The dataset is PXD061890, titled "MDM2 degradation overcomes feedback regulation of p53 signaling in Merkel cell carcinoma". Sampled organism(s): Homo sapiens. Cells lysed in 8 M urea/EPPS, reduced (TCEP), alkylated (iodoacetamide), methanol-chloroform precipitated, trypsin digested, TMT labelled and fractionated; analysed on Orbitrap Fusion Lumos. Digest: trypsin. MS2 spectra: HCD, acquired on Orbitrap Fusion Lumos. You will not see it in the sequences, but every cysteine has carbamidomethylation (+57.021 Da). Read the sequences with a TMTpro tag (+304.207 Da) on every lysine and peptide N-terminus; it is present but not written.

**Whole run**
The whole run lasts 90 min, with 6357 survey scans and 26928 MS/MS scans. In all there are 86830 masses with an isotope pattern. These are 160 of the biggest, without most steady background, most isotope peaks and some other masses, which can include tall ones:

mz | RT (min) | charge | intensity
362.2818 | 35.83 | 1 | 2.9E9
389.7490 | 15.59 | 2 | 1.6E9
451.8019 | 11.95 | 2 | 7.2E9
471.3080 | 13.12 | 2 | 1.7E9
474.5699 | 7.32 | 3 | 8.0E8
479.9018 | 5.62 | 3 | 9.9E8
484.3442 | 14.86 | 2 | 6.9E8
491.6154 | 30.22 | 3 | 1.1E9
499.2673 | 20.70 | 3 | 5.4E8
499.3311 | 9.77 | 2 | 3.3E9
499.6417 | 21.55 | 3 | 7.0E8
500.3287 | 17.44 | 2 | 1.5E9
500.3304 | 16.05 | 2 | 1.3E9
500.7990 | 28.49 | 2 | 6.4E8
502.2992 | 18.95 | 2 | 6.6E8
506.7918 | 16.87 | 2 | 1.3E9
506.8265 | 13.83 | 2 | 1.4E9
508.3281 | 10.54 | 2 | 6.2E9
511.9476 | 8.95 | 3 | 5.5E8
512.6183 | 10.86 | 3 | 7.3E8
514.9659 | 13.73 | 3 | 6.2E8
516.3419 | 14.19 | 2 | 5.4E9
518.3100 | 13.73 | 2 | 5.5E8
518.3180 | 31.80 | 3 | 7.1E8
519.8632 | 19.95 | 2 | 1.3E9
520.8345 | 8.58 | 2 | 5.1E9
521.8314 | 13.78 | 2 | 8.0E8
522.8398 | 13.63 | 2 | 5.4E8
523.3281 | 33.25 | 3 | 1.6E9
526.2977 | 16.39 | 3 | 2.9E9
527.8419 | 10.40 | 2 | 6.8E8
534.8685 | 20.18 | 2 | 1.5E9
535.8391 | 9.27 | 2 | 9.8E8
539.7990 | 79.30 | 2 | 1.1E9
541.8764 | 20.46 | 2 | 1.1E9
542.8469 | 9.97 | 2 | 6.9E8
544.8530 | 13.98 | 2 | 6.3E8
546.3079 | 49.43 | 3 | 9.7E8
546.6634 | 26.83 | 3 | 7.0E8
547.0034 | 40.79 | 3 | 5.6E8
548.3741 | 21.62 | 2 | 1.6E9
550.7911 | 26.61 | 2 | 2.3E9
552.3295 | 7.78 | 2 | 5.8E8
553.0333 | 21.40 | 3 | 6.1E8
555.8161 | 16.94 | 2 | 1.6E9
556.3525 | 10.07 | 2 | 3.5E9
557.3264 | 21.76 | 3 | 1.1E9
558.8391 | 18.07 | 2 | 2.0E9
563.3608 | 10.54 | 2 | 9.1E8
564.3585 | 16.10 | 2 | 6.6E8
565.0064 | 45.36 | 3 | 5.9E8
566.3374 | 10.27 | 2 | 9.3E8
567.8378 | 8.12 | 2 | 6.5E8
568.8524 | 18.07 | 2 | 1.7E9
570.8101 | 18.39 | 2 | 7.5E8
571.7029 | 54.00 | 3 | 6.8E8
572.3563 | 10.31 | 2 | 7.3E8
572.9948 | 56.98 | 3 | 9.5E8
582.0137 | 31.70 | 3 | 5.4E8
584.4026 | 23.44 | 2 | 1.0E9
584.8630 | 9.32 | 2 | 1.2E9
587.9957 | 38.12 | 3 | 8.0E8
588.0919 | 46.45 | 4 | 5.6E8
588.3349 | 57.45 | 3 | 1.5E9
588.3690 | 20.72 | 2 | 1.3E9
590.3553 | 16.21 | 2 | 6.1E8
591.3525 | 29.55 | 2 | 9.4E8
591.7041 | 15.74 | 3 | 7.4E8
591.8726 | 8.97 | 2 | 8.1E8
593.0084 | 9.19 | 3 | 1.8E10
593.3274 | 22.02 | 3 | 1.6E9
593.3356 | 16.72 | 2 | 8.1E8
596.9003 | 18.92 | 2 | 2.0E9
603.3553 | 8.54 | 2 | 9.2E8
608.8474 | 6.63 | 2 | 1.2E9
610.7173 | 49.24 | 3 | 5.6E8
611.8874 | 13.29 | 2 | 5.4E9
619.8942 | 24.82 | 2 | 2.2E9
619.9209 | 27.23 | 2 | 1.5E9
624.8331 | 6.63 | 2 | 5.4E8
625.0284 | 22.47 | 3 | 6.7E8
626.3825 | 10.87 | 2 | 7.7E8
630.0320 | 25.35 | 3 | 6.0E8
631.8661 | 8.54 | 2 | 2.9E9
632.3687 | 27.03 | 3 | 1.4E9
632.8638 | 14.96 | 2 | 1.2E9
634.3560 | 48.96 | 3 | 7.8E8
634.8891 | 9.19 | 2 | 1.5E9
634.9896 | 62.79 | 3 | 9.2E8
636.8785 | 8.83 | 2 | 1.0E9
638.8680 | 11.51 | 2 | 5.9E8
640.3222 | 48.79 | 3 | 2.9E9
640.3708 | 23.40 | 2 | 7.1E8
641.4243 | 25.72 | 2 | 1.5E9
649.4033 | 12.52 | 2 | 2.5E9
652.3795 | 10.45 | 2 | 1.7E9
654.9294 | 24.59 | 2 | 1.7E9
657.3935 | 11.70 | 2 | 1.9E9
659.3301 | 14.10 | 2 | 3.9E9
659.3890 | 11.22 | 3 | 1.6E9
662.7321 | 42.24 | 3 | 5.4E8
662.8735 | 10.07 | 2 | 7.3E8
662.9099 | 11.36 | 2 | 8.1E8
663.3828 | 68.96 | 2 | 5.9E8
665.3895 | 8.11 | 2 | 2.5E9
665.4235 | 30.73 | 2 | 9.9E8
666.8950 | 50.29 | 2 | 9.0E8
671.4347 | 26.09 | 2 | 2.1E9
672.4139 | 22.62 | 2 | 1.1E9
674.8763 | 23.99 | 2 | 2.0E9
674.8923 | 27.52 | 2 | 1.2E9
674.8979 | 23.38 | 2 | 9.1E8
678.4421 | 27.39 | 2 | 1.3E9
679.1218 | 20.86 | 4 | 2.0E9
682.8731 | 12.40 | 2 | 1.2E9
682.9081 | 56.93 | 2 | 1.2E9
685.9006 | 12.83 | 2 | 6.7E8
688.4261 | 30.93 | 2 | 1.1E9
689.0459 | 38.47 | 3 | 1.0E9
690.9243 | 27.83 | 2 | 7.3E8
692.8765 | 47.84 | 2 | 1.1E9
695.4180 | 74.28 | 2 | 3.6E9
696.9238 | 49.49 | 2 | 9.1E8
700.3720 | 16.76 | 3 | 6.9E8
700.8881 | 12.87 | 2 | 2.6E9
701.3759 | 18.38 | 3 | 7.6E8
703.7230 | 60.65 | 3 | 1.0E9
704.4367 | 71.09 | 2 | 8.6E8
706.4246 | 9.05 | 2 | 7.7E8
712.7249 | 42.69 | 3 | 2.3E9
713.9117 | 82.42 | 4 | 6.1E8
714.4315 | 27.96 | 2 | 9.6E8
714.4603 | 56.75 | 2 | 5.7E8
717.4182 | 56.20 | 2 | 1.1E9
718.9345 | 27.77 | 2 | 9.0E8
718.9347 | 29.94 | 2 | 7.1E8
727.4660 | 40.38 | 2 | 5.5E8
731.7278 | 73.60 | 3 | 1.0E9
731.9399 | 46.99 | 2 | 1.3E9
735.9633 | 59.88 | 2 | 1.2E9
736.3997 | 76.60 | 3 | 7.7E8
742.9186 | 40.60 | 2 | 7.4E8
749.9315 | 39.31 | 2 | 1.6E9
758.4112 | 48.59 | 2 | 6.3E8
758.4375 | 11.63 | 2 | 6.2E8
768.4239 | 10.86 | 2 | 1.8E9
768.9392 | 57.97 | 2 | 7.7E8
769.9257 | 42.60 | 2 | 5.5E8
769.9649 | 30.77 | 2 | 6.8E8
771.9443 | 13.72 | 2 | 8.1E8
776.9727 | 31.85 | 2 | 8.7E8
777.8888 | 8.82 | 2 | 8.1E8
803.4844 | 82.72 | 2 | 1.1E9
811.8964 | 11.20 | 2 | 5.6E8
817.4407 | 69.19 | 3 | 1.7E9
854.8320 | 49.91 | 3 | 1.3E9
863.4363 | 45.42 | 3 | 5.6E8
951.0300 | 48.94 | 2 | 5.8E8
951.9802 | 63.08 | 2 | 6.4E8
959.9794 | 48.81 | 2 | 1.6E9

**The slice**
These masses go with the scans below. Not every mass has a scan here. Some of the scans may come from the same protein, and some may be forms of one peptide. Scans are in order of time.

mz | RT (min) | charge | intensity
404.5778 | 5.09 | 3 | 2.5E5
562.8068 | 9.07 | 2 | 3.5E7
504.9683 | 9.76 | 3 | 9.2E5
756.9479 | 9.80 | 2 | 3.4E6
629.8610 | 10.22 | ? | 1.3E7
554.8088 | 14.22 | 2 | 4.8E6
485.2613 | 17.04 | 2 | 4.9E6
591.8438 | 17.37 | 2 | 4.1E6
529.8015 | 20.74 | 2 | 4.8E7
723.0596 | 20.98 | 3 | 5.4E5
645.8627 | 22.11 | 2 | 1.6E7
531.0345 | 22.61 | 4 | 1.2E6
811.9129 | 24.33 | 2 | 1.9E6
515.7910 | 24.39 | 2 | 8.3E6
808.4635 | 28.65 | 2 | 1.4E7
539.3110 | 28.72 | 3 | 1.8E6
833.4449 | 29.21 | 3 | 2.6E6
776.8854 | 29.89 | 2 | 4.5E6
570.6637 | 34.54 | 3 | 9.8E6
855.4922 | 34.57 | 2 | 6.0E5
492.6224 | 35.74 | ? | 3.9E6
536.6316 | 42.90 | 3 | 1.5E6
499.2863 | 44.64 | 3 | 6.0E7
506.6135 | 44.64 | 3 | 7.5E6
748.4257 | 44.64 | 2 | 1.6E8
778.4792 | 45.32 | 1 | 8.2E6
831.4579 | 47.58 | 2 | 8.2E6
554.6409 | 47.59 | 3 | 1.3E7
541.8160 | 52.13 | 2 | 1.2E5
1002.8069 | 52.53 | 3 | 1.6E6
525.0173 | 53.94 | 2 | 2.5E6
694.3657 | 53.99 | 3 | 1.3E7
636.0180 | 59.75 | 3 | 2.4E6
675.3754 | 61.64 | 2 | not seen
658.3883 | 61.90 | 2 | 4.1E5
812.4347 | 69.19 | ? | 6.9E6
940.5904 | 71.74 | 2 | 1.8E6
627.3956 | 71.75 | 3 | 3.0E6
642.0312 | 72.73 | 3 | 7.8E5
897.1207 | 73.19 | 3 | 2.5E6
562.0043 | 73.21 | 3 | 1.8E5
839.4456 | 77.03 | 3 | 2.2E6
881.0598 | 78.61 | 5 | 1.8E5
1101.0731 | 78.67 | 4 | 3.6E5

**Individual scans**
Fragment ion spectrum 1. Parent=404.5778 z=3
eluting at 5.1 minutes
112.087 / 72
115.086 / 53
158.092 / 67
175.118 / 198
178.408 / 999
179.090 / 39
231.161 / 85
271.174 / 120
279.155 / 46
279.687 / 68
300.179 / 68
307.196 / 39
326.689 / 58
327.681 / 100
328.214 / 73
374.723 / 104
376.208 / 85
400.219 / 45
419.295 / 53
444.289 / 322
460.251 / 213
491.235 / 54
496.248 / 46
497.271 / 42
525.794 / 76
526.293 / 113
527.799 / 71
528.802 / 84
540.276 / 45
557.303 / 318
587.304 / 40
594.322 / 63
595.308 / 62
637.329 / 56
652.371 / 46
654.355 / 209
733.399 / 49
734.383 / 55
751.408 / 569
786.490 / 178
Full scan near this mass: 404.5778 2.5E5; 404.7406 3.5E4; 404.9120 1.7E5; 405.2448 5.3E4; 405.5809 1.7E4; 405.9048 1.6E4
Fragment annotation: 751.408 [y7] | 557.303 [y5] | 460.251 [y4] | 654.355 [y6] | 175.118 [y1] | 271.174 [b2-NH3++] | 327.681 [y6++] | 231.161 [b1++] | 376.208 [y7++] | 328.214 [b3++] | 112.087 [imm R-NH3] | 279.687 [b2++] | 158.092 [y1-NH3] | 637.329 [y6-NH3] | 734.383 [y7-NH3] | 733.399 [y7-H2O] | 279.155 [y5++] | 540.276 [y5-NH3]
Possible peptides:
1. RPPPSPTR (0.65)
2. RPPPPTSR (0.20)

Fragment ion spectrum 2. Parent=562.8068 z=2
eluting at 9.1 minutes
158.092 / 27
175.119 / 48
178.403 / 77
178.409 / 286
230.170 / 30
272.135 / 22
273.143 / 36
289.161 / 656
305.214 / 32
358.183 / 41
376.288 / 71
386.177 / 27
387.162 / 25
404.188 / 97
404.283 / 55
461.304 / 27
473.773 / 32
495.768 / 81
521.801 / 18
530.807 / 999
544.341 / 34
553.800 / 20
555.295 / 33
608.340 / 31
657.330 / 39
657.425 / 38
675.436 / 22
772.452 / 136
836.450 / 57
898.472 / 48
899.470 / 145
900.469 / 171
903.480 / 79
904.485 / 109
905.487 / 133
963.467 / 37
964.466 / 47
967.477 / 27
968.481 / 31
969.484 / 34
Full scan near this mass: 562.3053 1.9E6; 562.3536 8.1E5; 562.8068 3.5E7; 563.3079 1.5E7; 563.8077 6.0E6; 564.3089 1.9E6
Fragment annotation: 530.807 [precursor-CH4SO++] | 289.161 [y3] | 772.452 [b5-CH4SO] | 404.188 [y4] | 376.288 [a1] | 836.450 [b5] | 404.283 [b1] | 175.119 [y1] | 657.330 [y7-CH4SO] | 657.425 [b4-CH4SO] | 544.341 [b3-CH4SO] | 305.214 [whole tag] | 608.340 [b3] | 158.092 [y1-NH3] | 386.177 [y4-H2O] | 461.304 [b2] | 387.162 [y4-NH3] | 272.135 [y3-NH3] | 553.800 [precursor-H2O++]
Possible peptides:
1. VGM(ox)LN(deam)GGR (0.99)
From: SEC23-interacting protein (SEC23IP, Q9Y6Y8)

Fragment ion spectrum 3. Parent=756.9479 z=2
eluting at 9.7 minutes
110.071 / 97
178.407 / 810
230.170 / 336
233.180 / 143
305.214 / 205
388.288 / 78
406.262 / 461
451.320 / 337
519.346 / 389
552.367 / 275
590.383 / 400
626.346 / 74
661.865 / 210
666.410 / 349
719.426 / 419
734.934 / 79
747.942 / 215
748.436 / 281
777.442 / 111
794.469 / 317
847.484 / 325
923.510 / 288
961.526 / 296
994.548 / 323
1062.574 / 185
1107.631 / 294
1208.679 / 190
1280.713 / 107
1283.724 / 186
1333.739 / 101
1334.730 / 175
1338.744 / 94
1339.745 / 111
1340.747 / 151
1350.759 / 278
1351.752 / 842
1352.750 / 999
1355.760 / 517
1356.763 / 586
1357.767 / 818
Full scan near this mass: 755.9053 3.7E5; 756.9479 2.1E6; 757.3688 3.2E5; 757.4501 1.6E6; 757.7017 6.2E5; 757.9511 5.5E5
Fragment annotation: 406.262 [b1] | 719.426 [b4] | 590.383 [b3] | 519.346 [b2] | 666.410 [y3] | 451.320 [y1] | 847.484 [b5] | 994.548 [y6] | 794.469 [y4] | 961.526 [b6] | 1107.631 [y7] | 923.510 [y5] | 748.436 [precursor-NH3++] | 552.367 [y2] | 747.942 [precursor-H2O++] | 305.214 [whole tag] | 1062.574 [b7] | 777.442 [y4-NH3]
Possible peptides:
1. TLAEQNTK (0.99)
From: Zinc finger protein 638 (ZNF638, Q14966)

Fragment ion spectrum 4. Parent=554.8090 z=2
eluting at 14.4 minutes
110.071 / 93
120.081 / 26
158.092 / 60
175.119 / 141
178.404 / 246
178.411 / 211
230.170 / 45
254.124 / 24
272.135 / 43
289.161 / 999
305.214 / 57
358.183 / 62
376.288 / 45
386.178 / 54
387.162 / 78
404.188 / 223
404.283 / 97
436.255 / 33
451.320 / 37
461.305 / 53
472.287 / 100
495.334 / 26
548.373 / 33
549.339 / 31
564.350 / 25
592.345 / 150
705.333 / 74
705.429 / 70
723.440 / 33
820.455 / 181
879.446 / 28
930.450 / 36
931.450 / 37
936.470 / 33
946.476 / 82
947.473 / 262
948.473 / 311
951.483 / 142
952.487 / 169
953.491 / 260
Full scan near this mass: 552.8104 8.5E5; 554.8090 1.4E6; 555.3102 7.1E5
Compared with scan 2, this peptide measures about 16.00 Da lighter. Shared peaks include that scan's b1, b2, y1, y3 and y4. Shifted by that mass: that scan's b3 to 592.345, b5 to 820.455.
Fragment annotation: 289.161 [y3] | 404.188 [y4] | 820.455 [b5] | 592.345 [b3] | 175.119 [y1] | 404.283 [b1] | 387.162 [y4-NH3] | 705.333 [y7] | 705.429 [b4] | 158.092 [y1-NH3] | 305.214 [whole tag] | 386.178 [y4-H2O] | 461.305 [b2] | 376.288 [a1] | 272.135 [y3-NH3] | 564.350 [a3]
Possible peptides:
1. VGMLN(deam)GGR (0.99)
From: SEC23-interacting protein (SEC23IP, Q9Y6Y8)

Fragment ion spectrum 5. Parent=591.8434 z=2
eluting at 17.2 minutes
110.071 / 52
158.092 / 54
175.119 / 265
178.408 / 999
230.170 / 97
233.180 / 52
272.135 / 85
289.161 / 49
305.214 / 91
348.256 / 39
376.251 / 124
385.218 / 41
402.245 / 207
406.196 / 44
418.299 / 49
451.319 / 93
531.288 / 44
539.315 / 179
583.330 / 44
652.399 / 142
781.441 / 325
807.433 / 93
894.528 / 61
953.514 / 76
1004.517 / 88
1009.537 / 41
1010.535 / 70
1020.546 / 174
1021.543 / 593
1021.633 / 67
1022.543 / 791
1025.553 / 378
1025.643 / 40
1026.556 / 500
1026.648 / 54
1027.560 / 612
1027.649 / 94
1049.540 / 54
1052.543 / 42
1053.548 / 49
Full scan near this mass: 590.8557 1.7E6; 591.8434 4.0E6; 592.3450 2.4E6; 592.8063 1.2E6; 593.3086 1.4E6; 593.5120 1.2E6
Fragment annotation: 781.441 [b4] | 175.119 [y1] | 402.245 [y3] | 539.315 [b2] | 652.399 [b3] | 376.251 [b1] | 807.433 [y6] | 305.214 [whole tag] | 272.135 [y2-NH3] | 894.528 [b5] | 158.092 [y1-NH3] | 289.161 [y2] | 406.196 [internal-YIE] | 531.288 [y4] | 583.330 [precursor-NH3++] | 385.218 [y3-NH3] | 348.256 [a1]
Possible peptides:
1. AYIEINR (0.99)
From: Zinc finger protein 638 (ZNF638, Q14966)

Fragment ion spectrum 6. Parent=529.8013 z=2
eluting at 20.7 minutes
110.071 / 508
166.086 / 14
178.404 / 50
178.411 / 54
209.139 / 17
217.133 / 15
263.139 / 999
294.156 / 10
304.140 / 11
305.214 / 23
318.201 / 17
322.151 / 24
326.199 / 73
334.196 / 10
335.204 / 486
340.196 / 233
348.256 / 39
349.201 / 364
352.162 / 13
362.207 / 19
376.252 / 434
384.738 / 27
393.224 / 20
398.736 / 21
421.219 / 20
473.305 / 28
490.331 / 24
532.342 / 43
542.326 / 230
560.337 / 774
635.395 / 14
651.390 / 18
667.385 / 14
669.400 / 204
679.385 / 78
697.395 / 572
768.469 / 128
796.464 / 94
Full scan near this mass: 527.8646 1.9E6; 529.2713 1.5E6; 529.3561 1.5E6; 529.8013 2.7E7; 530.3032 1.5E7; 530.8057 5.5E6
Fragment annotation: 263.139 [y2] | 560.337 [b3] | 697.395 [b4] | 110.071 [imm H] | 376.252 [b1] | 349.201 [b4++] | 340.196 [b4-H2O++] | 542.326 [b3-H2O] | 669.400 [a4] | 768.469 [a5] | 796.464 [b5] | 679.385 [b4-H2O] | 532.342 [a3] | 348.256 [a1] | 473.305 [b2] | 322.151 [internal-PSH] | 305.214 [whole tag] | 398.736 [b5++] | 421.219 [internal-PSHV] | 362.207 [y3] | 166.086 [y1] | 304.140 [internal-PSH-H2O]
Possible peptides:
1. APSHVPF (0.98)
From: Apoptosis-inducing factor 1, mitochondrial (AIFM1, O95831)

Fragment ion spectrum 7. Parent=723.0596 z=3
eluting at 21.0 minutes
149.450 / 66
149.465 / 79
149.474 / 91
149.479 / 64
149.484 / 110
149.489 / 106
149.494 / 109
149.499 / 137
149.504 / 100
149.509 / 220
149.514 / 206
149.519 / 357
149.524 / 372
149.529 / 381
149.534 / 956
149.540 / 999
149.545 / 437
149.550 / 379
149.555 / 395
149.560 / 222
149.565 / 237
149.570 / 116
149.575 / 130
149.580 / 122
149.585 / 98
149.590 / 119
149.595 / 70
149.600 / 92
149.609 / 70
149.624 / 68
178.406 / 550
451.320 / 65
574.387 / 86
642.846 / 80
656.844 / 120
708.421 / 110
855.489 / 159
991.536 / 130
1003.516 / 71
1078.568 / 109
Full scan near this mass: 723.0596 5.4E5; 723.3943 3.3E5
Fragment annotation: 855.489 [y4] | 991.536 [b7] | 656.844 [b10++] | 708.421 [y3] | 1078.568 [b8] | 574.387 [b3] | 451.320 [y1]
Possible peptides:
1. GVLSSQDSPHFQEK (0.90)
From: Forkhead box protein O3B (FOXO3B, A0A2Z4LIS9) (or a close relative)

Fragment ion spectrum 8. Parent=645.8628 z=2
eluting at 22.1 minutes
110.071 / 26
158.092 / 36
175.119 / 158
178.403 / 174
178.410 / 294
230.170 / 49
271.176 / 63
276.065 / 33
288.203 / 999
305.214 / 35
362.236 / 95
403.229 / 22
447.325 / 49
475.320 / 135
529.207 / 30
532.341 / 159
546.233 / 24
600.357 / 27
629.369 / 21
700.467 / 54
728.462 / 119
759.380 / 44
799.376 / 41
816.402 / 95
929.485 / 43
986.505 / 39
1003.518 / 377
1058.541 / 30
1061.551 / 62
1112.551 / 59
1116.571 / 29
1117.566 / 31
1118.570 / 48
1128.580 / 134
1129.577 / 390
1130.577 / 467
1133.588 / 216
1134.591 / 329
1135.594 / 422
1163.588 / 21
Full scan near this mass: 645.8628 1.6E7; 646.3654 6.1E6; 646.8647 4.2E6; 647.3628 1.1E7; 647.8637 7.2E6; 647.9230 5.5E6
Fragment annotation: 288.203 [y2] | 1003.518 [b7] | 532.341 [b3] | 175.119 [y1] | 475.320 [b2] | 728.462 [b5] | 816.402 [y7] | 362.236 [b1] | 271.176 [y2-NH3] | 700.467 [a5] | 447.325 [a2] | 759.380 [y6] | 929.485 [y8] | 799.376 [y7-NH3] | 158.092 [y1-NH3] | 305.214 [whole tag] | 276.065 [internal-CD] | 546.233 [y4-NH3] | 403.229 [y3]
Possible peptides:
1. GIGPVCDLR (0.99)
From: SEC23-interacting protein (SEC23IP, Q9Y6Y8)

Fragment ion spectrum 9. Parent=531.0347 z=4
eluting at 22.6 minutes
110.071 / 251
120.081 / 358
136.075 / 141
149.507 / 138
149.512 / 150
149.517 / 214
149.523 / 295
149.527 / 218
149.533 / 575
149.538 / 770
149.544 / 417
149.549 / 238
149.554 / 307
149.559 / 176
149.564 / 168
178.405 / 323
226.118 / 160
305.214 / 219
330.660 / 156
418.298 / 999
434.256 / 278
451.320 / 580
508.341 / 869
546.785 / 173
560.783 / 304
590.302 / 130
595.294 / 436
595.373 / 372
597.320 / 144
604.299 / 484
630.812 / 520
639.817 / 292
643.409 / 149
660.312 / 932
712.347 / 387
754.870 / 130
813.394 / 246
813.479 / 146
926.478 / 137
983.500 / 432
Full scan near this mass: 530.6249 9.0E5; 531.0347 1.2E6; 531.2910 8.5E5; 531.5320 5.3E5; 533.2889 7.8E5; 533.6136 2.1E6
Fragment annotation: 508.341 [y2] | 451.320 [y1] | 630.812 [b9-H2O++] | 604.299 [b8++] | 595.294 [b8-H2O++] | 983.500 [b6] | 712.347 [b3] | 595.373 [y3] | 120.081 [imm F] | 560.783 [b7++] | 639.817 [b9++] | 434.256 [b1] | 110.071 [imm H] | 813.394 [b4] | 305.214 [whole tag] | 597.320 [b2] | 136.075 [imm Y] | 926.478 [b5] | 754.870 [b11-H2O++]
Possible peptides:
1. EYDTLGHSAFTSGK (0.99)
From: DnaJ homolog subfamily B member 9 (DNAJB9, Q9UBS3)

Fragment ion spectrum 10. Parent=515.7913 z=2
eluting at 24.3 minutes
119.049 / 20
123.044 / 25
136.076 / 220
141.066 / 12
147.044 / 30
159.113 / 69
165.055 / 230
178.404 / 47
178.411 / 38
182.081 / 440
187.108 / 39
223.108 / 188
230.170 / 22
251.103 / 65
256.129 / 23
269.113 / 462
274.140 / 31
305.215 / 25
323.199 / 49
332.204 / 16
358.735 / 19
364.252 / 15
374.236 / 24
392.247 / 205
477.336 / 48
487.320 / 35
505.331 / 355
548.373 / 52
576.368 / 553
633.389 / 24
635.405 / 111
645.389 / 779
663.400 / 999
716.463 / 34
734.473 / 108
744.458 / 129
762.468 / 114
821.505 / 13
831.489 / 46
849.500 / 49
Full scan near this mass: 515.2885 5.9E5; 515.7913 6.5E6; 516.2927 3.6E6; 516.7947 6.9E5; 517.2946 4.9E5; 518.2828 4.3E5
Fragment annotation: 663.400 [b4] | 645.389 [b4-H2O] | 576.368 [b3] | 269.113 [y2] | 182.081 [y1] | 505.331 [b2] | 136.076 [imm Y] | 392.247 [b1] | 744.458 [b5-H2O] | 762.468 [b5] | 635.405 [a4] | 734.473 [a5] | 159.113 [internal-SV-CO] | 251.103 [y2-H2O] | 548.373 [a3] | 849.500 [b6] | 477.336 [a2] | 831.489 [b6-H2O] | 187.108 [internal-SV] | 487.320 [b2-H2O] | 274.140 [internal-SVS] | 305.215 [whole tag] | 256.129 [internal-SVS-H2O] | 364.252 [a1] | 821.505 [a6]
Possible peptides:
1. SLASVSY (0.99)
From: ATP-dependent RNA helicase DDX50 (DDX50, Q9BQ39)

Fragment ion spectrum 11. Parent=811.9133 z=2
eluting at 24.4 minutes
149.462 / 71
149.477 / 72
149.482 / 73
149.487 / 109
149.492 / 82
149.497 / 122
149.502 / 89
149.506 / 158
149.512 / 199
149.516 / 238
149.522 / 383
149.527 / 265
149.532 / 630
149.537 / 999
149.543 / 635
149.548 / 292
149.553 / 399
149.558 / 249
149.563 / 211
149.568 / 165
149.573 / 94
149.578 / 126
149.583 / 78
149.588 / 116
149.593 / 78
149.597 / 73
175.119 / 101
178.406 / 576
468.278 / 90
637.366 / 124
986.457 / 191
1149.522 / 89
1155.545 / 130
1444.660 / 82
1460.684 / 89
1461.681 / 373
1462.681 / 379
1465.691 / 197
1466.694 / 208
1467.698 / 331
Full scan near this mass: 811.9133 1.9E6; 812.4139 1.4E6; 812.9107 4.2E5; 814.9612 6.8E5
Fragment annotation: 986.457 [b6] | 1155.545 [y10] | 637.366 [y5] | 175.119 [y1] | 468.278 [b1] | 1149.522 [b7]
Possible peptides:
1. YSGNMEYVISR (0.90)
From: Serine/threonine-protein kinase LATS1 (LATS1, O95835)

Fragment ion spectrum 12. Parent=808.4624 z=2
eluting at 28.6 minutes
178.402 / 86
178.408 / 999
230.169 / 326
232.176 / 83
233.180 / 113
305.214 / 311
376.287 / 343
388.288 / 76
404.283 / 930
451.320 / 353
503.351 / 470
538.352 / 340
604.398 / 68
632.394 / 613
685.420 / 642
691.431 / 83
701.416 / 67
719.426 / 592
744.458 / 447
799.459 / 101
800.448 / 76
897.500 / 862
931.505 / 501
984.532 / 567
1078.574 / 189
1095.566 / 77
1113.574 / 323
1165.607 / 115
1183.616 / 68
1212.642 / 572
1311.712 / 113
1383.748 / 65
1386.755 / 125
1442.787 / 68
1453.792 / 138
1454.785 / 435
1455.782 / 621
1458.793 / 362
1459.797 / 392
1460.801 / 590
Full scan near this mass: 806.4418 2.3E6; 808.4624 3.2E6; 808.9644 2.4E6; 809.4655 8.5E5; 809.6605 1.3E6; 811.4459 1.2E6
Fragment annotation: 404.283 [b1] | 897.500 [y5] | 685.420 [y3] | 632.394 [b3] | 719.426 [b4] | 1212.642 [y8] | 984.532 [y6] | 931.505 [b6] | 503.351 [b2] | 451.320 [y1] | 376.287 [a1] | 538.352 [y2] | 1113.574 [y7] | 305.214 [whole tag] | 1078.574 [b7] | 1165.607 [b8] | 799.459 [precursor-H2O++] | 691.431 [a4] | 1095.566 [y7-H2O] | 800.448 [y4] | 604.398 [a3] | 701.416 [b4-H2O]
Possible peptides:
1. VVESPDFSK (0.99)
From: SEC23-interacting protein (SEC23IP, Q9Y6Y8)

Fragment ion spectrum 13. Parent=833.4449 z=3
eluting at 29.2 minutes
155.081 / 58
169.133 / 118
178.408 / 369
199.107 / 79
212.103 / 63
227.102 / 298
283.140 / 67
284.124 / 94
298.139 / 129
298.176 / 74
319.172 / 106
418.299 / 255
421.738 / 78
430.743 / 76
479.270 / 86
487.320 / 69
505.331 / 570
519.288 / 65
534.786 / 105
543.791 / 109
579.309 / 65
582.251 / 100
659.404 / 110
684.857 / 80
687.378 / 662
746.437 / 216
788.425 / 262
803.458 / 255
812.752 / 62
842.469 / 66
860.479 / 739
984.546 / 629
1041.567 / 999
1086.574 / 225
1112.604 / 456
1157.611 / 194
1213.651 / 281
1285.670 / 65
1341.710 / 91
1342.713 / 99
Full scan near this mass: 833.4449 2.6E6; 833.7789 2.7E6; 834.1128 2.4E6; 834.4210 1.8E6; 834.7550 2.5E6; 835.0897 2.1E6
Fragment annotation: 1041.567 [y11] | 860.479 [b7] | 687.378 [y7] | 984.546 [y10] | 505.331 [b2] | 1112.604 [y12] | 227.102 [internal-PE] | 1213.651 [y13] | 788.425 [y8] | 418.299 [b1] | 803.458 [b6] | 1086.574 [b9] | 746.437 [b5] | 1157.611 [b10] | 298.139 [internal-PEA] | 659.404 [b4] | 319.172 [y3] | 1342.713 [y14 M+1] | 284.124 [internal-GPE] | 1341.710 [y14] | 199.107 [internal-TP] | 298.176 [internal-PVT] | 487.320 [b2-H2O] | 842.469 [b7-H2O] | 519.288 [y5] | 1285.670 [b11] | 212.103 [internal-GGP] | 155.081 [internal-PG]
Possible peptides:
1. LSPGSGGPEAQTAGPVTPASISGR (0.99)
From: Pericentrin (PCNT, O95613)

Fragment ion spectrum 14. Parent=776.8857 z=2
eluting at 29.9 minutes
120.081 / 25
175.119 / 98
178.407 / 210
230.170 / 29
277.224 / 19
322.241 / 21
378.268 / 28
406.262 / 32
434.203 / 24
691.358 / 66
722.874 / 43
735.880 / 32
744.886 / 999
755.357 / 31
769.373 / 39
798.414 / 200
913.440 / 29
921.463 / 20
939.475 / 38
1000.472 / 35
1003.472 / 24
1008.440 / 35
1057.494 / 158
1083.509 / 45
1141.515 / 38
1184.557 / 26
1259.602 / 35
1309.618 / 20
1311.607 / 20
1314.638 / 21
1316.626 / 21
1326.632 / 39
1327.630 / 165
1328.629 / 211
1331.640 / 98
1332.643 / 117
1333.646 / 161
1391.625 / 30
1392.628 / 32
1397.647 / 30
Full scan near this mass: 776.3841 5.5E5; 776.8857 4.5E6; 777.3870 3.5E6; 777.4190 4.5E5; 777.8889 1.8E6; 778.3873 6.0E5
Fragment annotation: 744.886 [precursor-CH4SO++] | 798.414 [y6] | 175.119 [y1] | 691.358 [b4-CH4SO] | 1083.509 [y9-CH4SO] | 939.475 [b6-CH4SO] | 1000.472 [y8] | 406.262 [b1] | 755.357 [b4] | 913.440 [y7] | 378.268 [a1] | 120.081 [imm F] | 434.203 [y3-NH3] | 1003.472 [b6]
Possible peptides:
1. TM(ox)SDFTVFER (0.99)
From: GATOR2 complex protein MIOS (MIOS, Q9NXC5)

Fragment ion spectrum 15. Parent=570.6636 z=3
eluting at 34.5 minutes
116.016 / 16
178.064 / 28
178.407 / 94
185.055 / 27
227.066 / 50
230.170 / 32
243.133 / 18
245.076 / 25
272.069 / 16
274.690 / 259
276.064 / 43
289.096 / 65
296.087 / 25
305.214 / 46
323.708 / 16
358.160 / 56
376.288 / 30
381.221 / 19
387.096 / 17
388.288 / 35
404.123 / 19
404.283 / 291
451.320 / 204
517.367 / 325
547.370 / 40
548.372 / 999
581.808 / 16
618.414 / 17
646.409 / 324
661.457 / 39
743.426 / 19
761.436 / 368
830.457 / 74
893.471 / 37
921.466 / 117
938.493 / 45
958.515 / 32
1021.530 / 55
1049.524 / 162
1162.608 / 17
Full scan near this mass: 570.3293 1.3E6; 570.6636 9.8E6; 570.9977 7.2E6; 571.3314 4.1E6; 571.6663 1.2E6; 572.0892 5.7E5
Fragment annotation: 548.372 [y2] | 761.436 [b4] | 517.367 [b2] | 646.409 [b3] | 404.283 [b1] | 274.690 [y2++] | 451.320 [y1] | 1049.524 [b6] | 921.466 [b5] | 289.096 [internal-CQ] | 358.160 [internal-LED] | 1021.530 [a6] | 227.066 [internal-ED-H2O] | 305.214 [whole tag] | 276.064 [internal-DC] | 661.457 [y3] | 893.471 [a5] | 376.288 [a1] | 245.076 [internal-ED] | 743.426 [b4-H2O] | 404.123 [internal-DCQ] | 243.133 [internal-LE] | 1162.608 [b7] | 618.414 [a3]
Possible peptides:
1. VLEDCQLPK (0.99)
From: Pericentrin (PCNT, O95613)

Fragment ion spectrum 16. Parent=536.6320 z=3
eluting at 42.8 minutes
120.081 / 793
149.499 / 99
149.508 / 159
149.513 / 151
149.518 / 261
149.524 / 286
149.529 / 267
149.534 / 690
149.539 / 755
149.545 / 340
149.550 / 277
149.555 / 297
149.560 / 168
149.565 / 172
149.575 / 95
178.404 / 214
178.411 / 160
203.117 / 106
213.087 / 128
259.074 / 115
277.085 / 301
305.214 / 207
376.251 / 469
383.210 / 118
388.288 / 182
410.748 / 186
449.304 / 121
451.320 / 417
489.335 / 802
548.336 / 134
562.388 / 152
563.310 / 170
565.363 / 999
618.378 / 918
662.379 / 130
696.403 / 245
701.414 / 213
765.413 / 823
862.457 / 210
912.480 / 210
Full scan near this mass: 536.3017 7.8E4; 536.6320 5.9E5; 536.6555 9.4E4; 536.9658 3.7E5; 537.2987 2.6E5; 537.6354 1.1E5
Fragment annotation: 565.363 [y2] | 618.378 [b3] | 765.413 [b4] | 489.335 [b2] | 120.081 [imm F] | 376.251 [b1] | 451.320 [y1] | 277.085 [internal-EM(ox)] | 696.403 [y3] | 701.414 [b4-CH4SO] | 912.480 [b5] | 305.214 [whole tag] | 548.336 [y2-NH3] | 259.074 [internal-EM(ox)-H2O]
Possible peptides:
1. AIEM(ox)FMNK (0.99)
From: Bystin (BYSL, Q13895)

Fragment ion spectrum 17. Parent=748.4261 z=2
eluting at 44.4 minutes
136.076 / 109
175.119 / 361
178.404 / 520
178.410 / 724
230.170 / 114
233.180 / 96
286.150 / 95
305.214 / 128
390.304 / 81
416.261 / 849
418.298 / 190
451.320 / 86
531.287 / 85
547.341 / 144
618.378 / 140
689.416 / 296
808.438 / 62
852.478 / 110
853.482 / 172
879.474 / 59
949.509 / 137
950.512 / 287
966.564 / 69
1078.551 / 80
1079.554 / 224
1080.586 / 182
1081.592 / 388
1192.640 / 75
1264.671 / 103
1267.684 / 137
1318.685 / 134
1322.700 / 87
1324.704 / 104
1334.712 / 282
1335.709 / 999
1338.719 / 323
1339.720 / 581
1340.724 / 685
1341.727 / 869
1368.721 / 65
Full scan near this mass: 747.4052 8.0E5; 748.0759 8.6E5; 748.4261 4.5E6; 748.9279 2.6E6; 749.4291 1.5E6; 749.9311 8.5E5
Fragment annotation: 416.261 [y3] | 175.119 [y1] | 689.416 [b4] | 418.298 [b1] | 1080.586 [b7] | 547.341 [b2] | 618.378 [b3] | 949.509 [y8] | 305.214 [whole tag] | 852.478 [b5] | 136.076 [imm Y] | 286.150 [y2-NH3] | 531.287 [y4] | 390.304 [a1] | 1078.551 [y9]
Possible peptides:
1. LEAAYLDLQR (0.99)
From: Tubulin-specific chaperone A (TBCA, O75347)

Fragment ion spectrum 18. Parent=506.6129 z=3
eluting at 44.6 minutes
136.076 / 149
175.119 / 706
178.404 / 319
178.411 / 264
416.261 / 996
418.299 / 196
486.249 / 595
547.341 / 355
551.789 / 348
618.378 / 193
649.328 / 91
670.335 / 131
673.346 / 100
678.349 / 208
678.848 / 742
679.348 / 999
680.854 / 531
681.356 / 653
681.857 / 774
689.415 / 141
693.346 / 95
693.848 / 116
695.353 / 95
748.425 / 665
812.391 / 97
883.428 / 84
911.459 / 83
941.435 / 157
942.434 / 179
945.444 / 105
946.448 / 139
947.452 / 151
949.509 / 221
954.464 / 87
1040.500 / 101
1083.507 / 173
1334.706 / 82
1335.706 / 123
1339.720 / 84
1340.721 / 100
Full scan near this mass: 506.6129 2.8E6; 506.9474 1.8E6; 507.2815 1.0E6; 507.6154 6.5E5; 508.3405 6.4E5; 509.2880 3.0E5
Relative to scan 17, this peptide measures about 21.98 Da heavier. The peaks in common include scan 17's b1, b2, b3, b4, y1 and y3.
Fragment annotation: 416.261 [y3] | 175.119 [y1] | 486.249 [y8++] | 547.341 [b2] | 418.299 [b1] | 618.378 [b3] | 1083.507 [y9-NH3] | 136.076 [imm Y] | 689.415 [b4] | 812.391 [y6-NH3] | 649.328 [y5-NH3] | 954.464 [y8-NH3] | 883.428 [y7-NH3]
Possible peptides:
1. LEAAYLDLQR with a sodium ion in place of a proton (+21.982 Da) (unlocalised) (0.90)
From: Tubulin-specific chaperone A (TBCA, O75347)

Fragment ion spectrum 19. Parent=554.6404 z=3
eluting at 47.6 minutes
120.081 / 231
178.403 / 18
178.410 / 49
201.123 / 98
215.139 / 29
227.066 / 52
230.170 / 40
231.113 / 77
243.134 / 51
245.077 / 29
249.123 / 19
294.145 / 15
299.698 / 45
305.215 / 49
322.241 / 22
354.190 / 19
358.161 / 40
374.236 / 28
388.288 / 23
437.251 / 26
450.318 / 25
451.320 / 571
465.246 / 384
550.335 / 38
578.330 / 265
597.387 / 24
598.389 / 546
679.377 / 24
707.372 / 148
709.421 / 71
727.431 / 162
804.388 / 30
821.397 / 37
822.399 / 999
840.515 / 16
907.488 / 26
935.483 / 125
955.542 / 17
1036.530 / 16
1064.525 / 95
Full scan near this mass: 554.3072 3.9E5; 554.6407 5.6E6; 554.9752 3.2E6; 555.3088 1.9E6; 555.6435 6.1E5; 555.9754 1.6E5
Fragment annotation: 822.399 [b4] | 451.320 [y1] | 598.389 [y2] | 465.246 [b1] | 578.330 [b2] | 120.081 [imm F] | 727.431 [y3] | 707.372 [b3] | 935.483 [b5] | 1064.525 [b6] | 709.421 [y3-H2O] | 227.066 [internal-ED-H2O] | 243.134 [internal-LE] | 305.215 [whole tag] | 299.698 [y2++] | 358.161 [internal-LED] | 550.335 [a2] | 804.388 [b4-H2O] | 245.077 [internal-ED] | 215.139 [internal-LE-CO] | 907.488 [a5] | 437.251 [a1] | 679.377 [a3] | 955.542 [y5] | 1036.530 [a6] | 840.515 [y4]
Possible peptides:
1. CLEDLEFK (0.99)
From: Pericentrin (PCNT, O95613)

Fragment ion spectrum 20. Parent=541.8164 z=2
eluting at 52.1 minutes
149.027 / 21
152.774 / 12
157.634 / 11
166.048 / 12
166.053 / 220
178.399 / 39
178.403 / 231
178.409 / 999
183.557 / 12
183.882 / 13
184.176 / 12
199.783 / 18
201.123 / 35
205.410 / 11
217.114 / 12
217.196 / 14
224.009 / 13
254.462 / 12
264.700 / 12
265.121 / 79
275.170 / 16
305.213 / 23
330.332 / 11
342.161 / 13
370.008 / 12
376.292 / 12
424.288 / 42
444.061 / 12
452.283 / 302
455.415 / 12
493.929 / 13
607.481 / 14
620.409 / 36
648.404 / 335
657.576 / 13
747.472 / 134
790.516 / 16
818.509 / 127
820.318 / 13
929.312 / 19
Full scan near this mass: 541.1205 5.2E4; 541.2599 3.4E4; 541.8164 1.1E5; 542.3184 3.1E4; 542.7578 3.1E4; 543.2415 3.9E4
Fragment annotation: 648.404 [b3] | 452.283 [b1] | 166.053 [y1] | 747.472 [b4] | 818.509 [b5] | 265.121 [y2] | 424.288 [a1] | 620.409 [a3] | 201.123 [y2-CH4SO] | 305.213 [whole tag] | 790.516 [a5]
Possible peptides:
1. FPVVAVM(ox) (0.99)
From: Gephyrin (GPHN, Q9NQX3)

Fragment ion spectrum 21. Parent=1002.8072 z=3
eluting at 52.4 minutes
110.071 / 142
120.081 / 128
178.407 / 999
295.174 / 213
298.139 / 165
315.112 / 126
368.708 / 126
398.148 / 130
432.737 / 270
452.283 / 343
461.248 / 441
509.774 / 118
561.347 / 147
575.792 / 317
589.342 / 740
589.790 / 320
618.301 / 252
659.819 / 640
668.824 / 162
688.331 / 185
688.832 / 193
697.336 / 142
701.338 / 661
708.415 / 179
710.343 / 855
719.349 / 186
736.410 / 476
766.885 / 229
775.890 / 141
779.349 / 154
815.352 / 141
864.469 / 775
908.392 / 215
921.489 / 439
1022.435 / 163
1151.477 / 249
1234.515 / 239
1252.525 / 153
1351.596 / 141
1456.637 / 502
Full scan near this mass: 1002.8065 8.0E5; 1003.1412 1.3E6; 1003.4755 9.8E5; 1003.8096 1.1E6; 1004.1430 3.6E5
Fragment annotation: 710.343 [b10-H2O++] | 864.469 [b4] | 589.342 [b2] | 659.819 [b9-H2O++] | 1456.637 [y13] | 736.410 [b3] | 461.248 [b5++] | 921.489 [b5] | 452.283 [b1] | 589.790 [b7++] | 432.737 [b4++] | 618.301 [b8++] | 766.885 [b11-H2O++] | 295.174 [b2++] | 719.349 [b10++] | 708.415 [a3] | 298.139 [internal-PEA] | 668.824 [b9++] | 561.347 [a2] | 110.071 [imm H] | 775.890 [b11++] | 815.352 [y7] | 120.081 [imm F] | 368.708 [b3++] | 315.112 [internal-GPC] | 509.774 [b6++]
Possible peptides:
1. FHFQGPCGTTLPEALACHENETVS (0.99)
From: NAD-dependent protein deacylase sirtuin-5, mitochondrial (SIRT5, Q9NXA8)

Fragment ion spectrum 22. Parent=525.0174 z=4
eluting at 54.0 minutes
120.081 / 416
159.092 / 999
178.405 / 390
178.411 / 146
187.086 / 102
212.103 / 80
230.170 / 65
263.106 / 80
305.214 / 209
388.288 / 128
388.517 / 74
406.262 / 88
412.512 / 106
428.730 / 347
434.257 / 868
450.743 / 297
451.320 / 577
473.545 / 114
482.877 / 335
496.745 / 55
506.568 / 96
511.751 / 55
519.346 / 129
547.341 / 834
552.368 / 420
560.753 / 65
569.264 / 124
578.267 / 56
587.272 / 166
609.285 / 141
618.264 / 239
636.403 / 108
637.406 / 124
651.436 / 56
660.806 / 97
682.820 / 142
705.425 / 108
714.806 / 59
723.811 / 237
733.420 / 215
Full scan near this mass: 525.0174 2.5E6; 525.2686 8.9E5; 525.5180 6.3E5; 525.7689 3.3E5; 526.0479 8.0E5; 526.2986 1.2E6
Fragment annotation: 159.092 [imm W] | 434.257 [b1] | 547.341 [b2] | 451.320 [y1] | 552.368 [y2] | 120.081 [imm F] | 733.420 [b3] | 305.214 [whole tag] | 682.820 [y9++] | 609.285 [y8++] | 519.346 [a2] | 705.425 [a3] | 406.262 [a1] | 212.103 [internal-PN] | 651.436 [y3]
Possible peptides:
1. ELWFSDDPNVTK with a calcium ion in place of two protons (+37.947 Da); the site is not settled (0.90)
From: Apoptosis-inducing factor 1, mitochondrial (AIFM1, O95831)

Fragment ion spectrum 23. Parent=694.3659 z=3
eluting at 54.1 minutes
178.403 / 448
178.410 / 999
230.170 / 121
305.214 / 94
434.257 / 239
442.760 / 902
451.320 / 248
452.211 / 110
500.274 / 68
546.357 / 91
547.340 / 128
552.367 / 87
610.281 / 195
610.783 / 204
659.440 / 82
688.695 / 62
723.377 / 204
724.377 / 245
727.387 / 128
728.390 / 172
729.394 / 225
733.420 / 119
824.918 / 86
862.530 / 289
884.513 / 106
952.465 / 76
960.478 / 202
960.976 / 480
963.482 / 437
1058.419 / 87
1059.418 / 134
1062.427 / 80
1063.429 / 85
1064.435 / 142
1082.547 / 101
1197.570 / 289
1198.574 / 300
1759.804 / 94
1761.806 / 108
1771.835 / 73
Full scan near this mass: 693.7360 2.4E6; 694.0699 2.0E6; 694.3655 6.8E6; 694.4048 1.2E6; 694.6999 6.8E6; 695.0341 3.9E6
Fragment annotation: no assignments
Possible peptides: no reliable match

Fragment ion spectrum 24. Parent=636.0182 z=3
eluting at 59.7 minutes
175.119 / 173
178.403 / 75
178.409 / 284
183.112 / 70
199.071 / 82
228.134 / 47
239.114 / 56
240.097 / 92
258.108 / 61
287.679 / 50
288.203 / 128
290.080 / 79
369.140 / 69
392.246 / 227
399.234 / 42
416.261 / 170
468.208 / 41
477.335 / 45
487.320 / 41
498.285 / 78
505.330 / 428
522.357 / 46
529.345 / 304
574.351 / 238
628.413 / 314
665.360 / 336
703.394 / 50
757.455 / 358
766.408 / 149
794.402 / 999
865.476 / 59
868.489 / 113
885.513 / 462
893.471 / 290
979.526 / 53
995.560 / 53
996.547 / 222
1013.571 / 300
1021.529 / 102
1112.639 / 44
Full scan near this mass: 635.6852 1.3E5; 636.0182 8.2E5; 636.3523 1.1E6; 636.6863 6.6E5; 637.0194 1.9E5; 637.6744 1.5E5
Fragment annotation: 794.402 [b4] | 885.513 [y7] | 505.330 [b2] | 757.455 [y6] | 665.360 [b3] | 628.413 [y5] | 529.345 [y4] | 1013.571 [y8] | 893.471 [b5] | 392.246 [b1] | 996.547 [y8-NH3] | 175.119 [y1] | 416.261 [y3] | 766.408 [a4] | 288.203 [y2] | 868.489 [y7-NH3] | 1021.529 [b6] | 240.097 [internal-QE-H2O] | 290.080 [internal-CE] | 498.285 [y8-H2O++] | 258.108 [internal-QE] | 865.476 [a5] | 995.560 [y8-H2O] | 228.134 [internal-VQ] | 477.335 [a2] | 1112.639 [y9] | 399.234 [y3-NH3] | 487.320 [b2-H2O]
Possible peptides:
1. SLCEVQQEVLQLR (0.99)
From: Pericentrin (PCNT, O95613)

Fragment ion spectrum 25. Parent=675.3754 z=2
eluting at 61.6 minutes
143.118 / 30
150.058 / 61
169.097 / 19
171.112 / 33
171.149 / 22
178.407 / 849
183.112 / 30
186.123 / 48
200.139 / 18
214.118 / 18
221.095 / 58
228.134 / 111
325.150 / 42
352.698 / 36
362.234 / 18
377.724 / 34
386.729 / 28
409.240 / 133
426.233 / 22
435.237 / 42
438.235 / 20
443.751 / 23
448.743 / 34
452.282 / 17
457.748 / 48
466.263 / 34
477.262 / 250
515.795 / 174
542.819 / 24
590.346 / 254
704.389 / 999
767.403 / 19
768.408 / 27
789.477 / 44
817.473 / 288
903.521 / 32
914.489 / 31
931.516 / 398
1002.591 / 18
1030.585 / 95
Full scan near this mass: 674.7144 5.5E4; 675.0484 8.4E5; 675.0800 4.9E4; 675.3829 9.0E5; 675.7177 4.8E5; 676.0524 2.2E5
Fragment annotation: 704.389 [b4] | 931.516 [b6] | 817.473 [b5] | 590.346 [b3] | 477.262 [b2] | 228.134 [internal-LN] | 1030.585 [b7] | 150.058 [y1] | 221.095 [y2] | 186.123 [internal-NV-CO] | 789.477 [a5] | 171.112 [internal-VA] | 903.521 [a6] | 914.489 [b6-NH3] | 143.118 [internal-VA-CO] | 214.118 [internal-NV] | 200.139 [internal-LN-CO] | 362.234 [b1] | 1002.591 [a7]
Possible peptides:
1. GDLNLNVVAM (0.99)
From: GATOR2 complex protein MIOS (MIOS, Q9NXC5)

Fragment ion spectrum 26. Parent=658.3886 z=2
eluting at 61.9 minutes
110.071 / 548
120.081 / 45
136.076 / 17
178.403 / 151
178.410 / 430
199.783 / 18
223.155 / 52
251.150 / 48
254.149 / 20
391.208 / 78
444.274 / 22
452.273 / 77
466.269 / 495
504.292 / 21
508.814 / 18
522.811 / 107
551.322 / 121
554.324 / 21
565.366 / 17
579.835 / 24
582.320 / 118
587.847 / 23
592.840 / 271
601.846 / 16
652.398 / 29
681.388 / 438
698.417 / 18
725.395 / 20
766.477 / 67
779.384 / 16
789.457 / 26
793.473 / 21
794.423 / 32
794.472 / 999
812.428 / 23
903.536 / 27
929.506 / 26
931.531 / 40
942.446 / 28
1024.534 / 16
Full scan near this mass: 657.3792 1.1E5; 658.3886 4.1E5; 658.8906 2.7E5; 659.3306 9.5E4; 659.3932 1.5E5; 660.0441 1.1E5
Fragment annotation: no assignments
Possible peptides: no confident match

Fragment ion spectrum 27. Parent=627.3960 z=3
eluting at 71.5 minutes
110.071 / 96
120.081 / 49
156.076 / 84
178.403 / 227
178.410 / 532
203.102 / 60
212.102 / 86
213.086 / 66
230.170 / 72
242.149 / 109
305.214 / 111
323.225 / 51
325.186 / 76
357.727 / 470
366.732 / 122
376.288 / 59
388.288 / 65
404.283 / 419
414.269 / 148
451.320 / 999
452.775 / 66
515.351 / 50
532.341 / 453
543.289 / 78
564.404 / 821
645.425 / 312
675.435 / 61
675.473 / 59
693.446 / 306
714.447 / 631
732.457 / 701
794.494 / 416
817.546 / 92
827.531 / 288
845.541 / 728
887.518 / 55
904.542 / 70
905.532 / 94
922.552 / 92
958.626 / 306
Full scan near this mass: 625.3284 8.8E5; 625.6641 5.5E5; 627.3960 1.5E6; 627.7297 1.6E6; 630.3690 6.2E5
Fragment annotation: 451.320 [y1] | 564.404 [y2] | 845.541 [b5] | 732.457 [b4] | 714.447 [b4-H2O] | 532.341 [b2] | 404.283 [b1] | 794.494 [y4] | 645.425 [b3] | 693.446 [y3] | 958.626 [b6] | 827.531 [b5-H2O] | 305.214 [whole tag] | 242.149 [internal-QL] | 905.532 [y5-NH3] | 817.546 [a5] | 922.552 [y5] | 904.542 [y5-H2O] | 452.775 [y5-H2O++] | 675.435 [y3-H2O] | 376.288 [a1]
Possible peptides:
1. VQLSLLQTELK (0.99)
From: Pericentrin (PCNT, O95613)

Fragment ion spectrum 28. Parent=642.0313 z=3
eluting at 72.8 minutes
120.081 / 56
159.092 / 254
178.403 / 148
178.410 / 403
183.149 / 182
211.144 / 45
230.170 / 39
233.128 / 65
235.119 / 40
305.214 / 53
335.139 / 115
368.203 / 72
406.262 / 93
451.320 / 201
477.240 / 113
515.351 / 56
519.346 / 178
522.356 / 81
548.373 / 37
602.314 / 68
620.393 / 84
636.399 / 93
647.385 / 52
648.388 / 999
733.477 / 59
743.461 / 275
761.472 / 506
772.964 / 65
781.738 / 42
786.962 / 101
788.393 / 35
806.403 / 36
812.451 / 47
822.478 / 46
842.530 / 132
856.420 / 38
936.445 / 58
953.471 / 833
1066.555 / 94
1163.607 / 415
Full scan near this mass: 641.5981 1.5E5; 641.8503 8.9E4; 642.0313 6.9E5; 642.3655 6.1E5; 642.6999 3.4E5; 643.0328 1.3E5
Fragment annotation: 648.388 [b3] | 953.471 [y7] | 761.472 [b4] | 1163.607 [y9] | 743.461 [b4-H2O] | 159.092 [imm W] | 183.149 [internal-IP-CO] | 519.346 [b2] | 477.240 [y7++] | 786.962 [b11++] | 1066.555 [y8] | 406.262 [b1] | 620.393 [a3] | 368.203 [internal-PNR] | 602.314 [internal-PNRPH] | 733.477 [a4] | 936.445 [y7-NH3] | 120.081 [imm F] | 305.214 [whole tag] | 211.144 [internal-IP] | 235.119 [internal-PH] | 856.420 [y6] | 788.393 [internal-PNRPHW]
Possible peptides:
1. TLEIPLPNRPHWF (0.99)
From: Cyclin-L2 (CCNL2, Q96S94)

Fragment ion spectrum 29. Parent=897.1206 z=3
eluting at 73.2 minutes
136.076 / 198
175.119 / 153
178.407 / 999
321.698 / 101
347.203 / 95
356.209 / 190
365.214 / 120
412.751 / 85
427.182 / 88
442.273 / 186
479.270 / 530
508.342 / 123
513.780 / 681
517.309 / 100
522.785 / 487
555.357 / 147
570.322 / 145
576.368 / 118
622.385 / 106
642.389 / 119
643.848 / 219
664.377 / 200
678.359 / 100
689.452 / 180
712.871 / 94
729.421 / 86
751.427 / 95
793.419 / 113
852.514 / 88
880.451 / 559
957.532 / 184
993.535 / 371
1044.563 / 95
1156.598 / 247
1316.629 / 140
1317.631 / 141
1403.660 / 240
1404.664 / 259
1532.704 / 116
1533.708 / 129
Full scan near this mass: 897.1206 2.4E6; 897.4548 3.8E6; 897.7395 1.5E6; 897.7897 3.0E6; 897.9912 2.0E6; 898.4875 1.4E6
Fragment annotation: 513.780 [b7-H2O++] | 880.451 [y7] | 479.270 [b6++] | 522.785 [b7++] | 993.535 [y8] | 1404.664 [y11 M+1] | 1156.598 [y9] | 1403.660 [y11] | 643.848 [b9++] | 664.377 [y5] | 136.076 [imm Y] | 356.209 [b4-H2O++] | 442.273 [b1] | 957.532 [b6] | 175.119 [y1] | 555.357 [b2] | 570.322 [b8-H2O++] | 1317.631 [y10 M+1] | 1316.629 [y10] | 1533.708 [y12 M+1] | 365.214 [b4++] | 642.389 [b3] | 1532.704 [y12] | 793.419 [y6] | 321.698 [b3++] | 517.309 [y4] | 678.359 [b10-H2O++] | 1044.563 [b7] | 729.421 [b4] | 412.751 [b5-H2O++]
Possible peptides:
1. HLSSLDSLESCYLSEFQTIR (0.99)
From: Pericentrin (PCNT, O95613)

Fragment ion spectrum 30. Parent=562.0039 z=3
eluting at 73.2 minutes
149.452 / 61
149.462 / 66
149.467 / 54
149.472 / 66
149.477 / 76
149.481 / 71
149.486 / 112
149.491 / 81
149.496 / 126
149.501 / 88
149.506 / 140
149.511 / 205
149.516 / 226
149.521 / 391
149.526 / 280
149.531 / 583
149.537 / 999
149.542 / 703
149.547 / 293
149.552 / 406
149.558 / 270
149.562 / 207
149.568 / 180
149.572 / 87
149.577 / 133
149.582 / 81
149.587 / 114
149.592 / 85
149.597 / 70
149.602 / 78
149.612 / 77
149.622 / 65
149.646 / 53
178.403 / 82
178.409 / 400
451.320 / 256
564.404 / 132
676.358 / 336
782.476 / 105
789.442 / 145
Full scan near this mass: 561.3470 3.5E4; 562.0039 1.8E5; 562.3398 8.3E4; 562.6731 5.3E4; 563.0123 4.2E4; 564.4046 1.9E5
Fragment annotation: 676.358 [b4] | 451.320 [y1] | 789.442 [b5] | 564.404 [y2] | 782.476 [y4]
Possible peptides:
1. EGANLLSMLK (0.90)
From: Pericentrin (PCNT, O95613)

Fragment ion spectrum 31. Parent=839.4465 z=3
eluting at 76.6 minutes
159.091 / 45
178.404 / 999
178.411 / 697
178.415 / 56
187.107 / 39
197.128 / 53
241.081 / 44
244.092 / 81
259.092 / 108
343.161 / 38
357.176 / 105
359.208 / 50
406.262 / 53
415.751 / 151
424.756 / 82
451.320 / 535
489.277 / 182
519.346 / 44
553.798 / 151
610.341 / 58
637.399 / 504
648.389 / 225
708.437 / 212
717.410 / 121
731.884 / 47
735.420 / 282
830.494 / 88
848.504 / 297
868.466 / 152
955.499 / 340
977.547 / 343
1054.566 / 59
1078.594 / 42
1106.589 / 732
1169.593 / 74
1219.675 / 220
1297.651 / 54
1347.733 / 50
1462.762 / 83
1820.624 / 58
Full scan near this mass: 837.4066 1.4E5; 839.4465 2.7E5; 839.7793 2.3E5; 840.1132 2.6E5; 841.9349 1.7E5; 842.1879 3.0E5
Fragment annotation: 1106.589 [b7] | 451.320 [y1] | 637.399 [y2] | 977.547 [b6] | 955.499 [y5] | 848.504 [b5] | 735.420 [b4] | 648.389 [b3] | 1219.675 [b8] | 708.437 [y3] | 868.466 [y4] | 717.410 [b4-H2O] | 259.092 [internal-EE] | 357.176 [internal-IQD] | 830.494 [b5-H2O] | 1462.762 [b10] | 244.092 [internal-QD] | 1169.593 [y7] | 1054.566 [y6] | 1297.651 [y8] | 406.262 [b1] | 1347.733 [b9] | 159.091 [imm W] | 519.346 [b2] | 241.081 [internal-EE-H2O] | 1078.594 [a7] | 187.107 [internal-VS] | 343.161 [internal-QDV]
Possible peptides:
1. TLESLEEIQDVSCAWK (0.99)
From: ATP-dependent RNA helicase DDX50 (DDX50, Q9BQ39)

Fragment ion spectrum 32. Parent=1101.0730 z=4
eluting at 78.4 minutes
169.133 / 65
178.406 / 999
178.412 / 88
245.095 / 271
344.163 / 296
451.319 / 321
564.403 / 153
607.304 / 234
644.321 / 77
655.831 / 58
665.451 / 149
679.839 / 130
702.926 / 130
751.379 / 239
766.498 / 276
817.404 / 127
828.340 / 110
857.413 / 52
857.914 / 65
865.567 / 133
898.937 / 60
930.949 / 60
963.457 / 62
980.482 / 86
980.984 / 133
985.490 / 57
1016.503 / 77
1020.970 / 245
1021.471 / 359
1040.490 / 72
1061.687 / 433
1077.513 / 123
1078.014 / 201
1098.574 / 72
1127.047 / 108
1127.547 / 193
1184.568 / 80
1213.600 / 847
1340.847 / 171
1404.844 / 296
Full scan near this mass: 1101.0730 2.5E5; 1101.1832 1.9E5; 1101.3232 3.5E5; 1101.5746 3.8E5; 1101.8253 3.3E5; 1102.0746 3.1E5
Fragment annotation: 1213.600 [b8] | 1061.687 [y7] | 1021.471 [b15++ M+1] | 451.319 [y1] | 344.163 [internal-PM(ox)V] | 1404.844 [y10] | 766.498 [y4] | 245.095 [internal-PM(ox)] | 1020.970 [b15++] | 751.379 [b4] | 607.304 [b8++] | 1078.014 [b16++ M+1] | 1127.547 [b17++ M+1] | 1340.847 [y10-CH4SO] | 564.403 [y2] | 665.451 [y3] | 865.567 [y5] | 702.926 [y10++] | 817.404 [b12++] | 1077.513 [b16++] | 1127.047 [b17++] | 1098.574 [b7] | 963.457 [b14++] | 898.937 [b13++] | 655.831 [b9++] | 985.490 [b6]
Possible peptides:
1. SETEPHLDPPPEYEDIVNSNSASAIPM(ox)VPVVTTIK (0.99)
From: Transmembrane gamma-carboxyglutamic acid protein 1 (PRRG1, O14668)

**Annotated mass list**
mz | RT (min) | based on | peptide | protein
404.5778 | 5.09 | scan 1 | RPPPSPTR (uncertain) | -
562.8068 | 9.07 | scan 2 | VGM(ox)LN(deam)GGR | SEC23IP
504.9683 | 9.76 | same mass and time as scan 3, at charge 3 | TLAEQNTK | ZNF638
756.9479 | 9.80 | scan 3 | TLAEQNTK | ZNF638
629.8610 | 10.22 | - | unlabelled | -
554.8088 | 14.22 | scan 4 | VGMLN(deam)GGR | SEC23IP
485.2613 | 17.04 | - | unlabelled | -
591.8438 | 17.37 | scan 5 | AYIEINR | ZNF638
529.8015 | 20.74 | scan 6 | APSHVPF | AIFM1
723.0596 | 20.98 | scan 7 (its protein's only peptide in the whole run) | GVLSSQDSPHFQEK | FOXO3B (or a close relative) (rests on one peptide)
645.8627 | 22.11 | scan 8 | GIGPVCDLR | SEC23IP
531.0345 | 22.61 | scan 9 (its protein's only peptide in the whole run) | EYDTLGHSAFTSGK | DNAJB9 (rests on one peptide)
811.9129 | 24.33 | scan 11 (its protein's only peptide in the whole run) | YSGNMEYVISR | LATS1 (rests on one peptide)
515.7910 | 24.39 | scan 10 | SLASVSY | DDX50
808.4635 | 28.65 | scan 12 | VVESPDFSK | SEC23IP
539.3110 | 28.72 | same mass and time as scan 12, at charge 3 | VVESPDFSK | SEC23IP
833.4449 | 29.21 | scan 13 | LSPGSGGPEAQTAGPVTPASISGR | PCNT
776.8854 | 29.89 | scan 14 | TM(ox)SDFTVFER | MIOS
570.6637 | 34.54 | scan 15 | VLEDCQLPK | PCNT
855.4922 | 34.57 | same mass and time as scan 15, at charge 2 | VLEDCQLPK | PCNT
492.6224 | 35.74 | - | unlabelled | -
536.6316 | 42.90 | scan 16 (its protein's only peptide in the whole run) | AIEM(ox)FMNK | BYSL (rests on one peptide)
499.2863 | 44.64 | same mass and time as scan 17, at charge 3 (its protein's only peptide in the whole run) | LEAAYLDLQR | TBCA (rests on one peptide)
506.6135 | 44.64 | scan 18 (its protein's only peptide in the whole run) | LEAAYLDLQR and a sodium ion in place of a proton (+21.982 Da), position not fixed by the fragments | TBCA (rests on one peptide)
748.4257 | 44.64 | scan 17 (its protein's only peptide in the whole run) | LEAAYLDLQR | TBCA (rests on one peptide)
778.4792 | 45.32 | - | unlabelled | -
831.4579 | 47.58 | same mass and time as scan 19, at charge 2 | CLEDLEFK | PCNT
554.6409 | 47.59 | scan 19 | CLEDLEFK | PCNT
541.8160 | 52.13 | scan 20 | FPVVAVM(ox) | GPHN
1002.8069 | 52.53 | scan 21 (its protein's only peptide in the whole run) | FHFQGPCGTTLPEALACHENETVS | SIRT5 (rests on one peptide)
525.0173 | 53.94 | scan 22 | ELWFSDDPNVTK plus a calcium ion in place of two protons (+37.947 Da), site not determined | AIFM1
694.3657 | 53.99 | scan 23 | unlabelled | -
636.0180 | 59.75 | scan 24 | SLCEVQQEVLQLR | PCNT
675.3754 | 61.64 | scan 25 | GDLNLNVVAM | MIOS
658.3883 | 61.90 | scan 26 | unlabelled | -
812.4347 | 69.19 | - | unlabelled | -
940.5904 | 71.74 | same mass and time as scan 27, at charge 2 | VQLSLLQTELK | PCNT
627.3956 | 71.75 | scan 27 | VQLSLLQTELK | PCNT
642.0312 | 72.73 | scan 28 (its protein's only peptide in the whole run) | TLEIPLPNRPHWF | CCNL2 (rests on one peptide)
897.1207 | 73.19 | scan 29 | HLSSLDSLESCYLSEFQTIR | PCNT
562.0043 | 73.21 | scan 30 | EGANLLSMLK | PCNT
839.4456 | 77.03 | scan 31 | TLESLEEIQDVSCAWK | DDX50
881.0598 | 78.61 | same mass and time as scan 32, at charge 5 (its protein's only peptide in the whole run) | SETEPHLDPPPEYEDIVNSNSASAIPM(ox)VPVVTTIK | PRRG1 (rests on one peptide)
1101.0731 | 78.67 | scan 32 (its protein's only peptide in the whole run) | SETEPHLDPPPEYEDIVNSNSASAIPM(ox)VPVVTTIK | PRRG1 (rests on one peptide)

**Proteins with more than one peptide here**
- Scans 2, 4, 8 and 12: 3 peptides of SEC23-interacting protein (SEC23IP, Q9Y6Y8). These scans cover residues 452-460, 923-931 and 939-946 of its 1000 residues.
- Scans 3 and 5: 2 peptides of Zinc finger protein 638 (ZNF638, Q14966). These scans cover residues 944-950 and 1509-1516 of its 1978 residues.
- Scans 6 and 22: 2 peptides of Apoptosis-inducing factor 1, mitochondrial (AIFM1, O95831). These scans cover residues 128-134 and 178-189 of its 613 residues.
- Scans 10 and 31: 2 peptides of ATP-dependent RNA helicase DDX50 (DDX50, Q9BQ39). These scans cover residues 533-539 and 591-606 of its 737 residues.
- Scans 13, 15, 19, 24, 27, 29 and 30: 7 peptides of Pericentrin (PCNT, O95613). These scans cover residues 430-437, 679-689, 964-983, 1136-1145, 2055-2063, 2351-2374 and 2626-2638 of its 3336 residues.
- Scans 14 and 25: 2 peptides of GATOR2 complex protein MIOS (MIOS, Q9NXC5). These scans cover residues 346-355 and 550-559 of its 875 residues.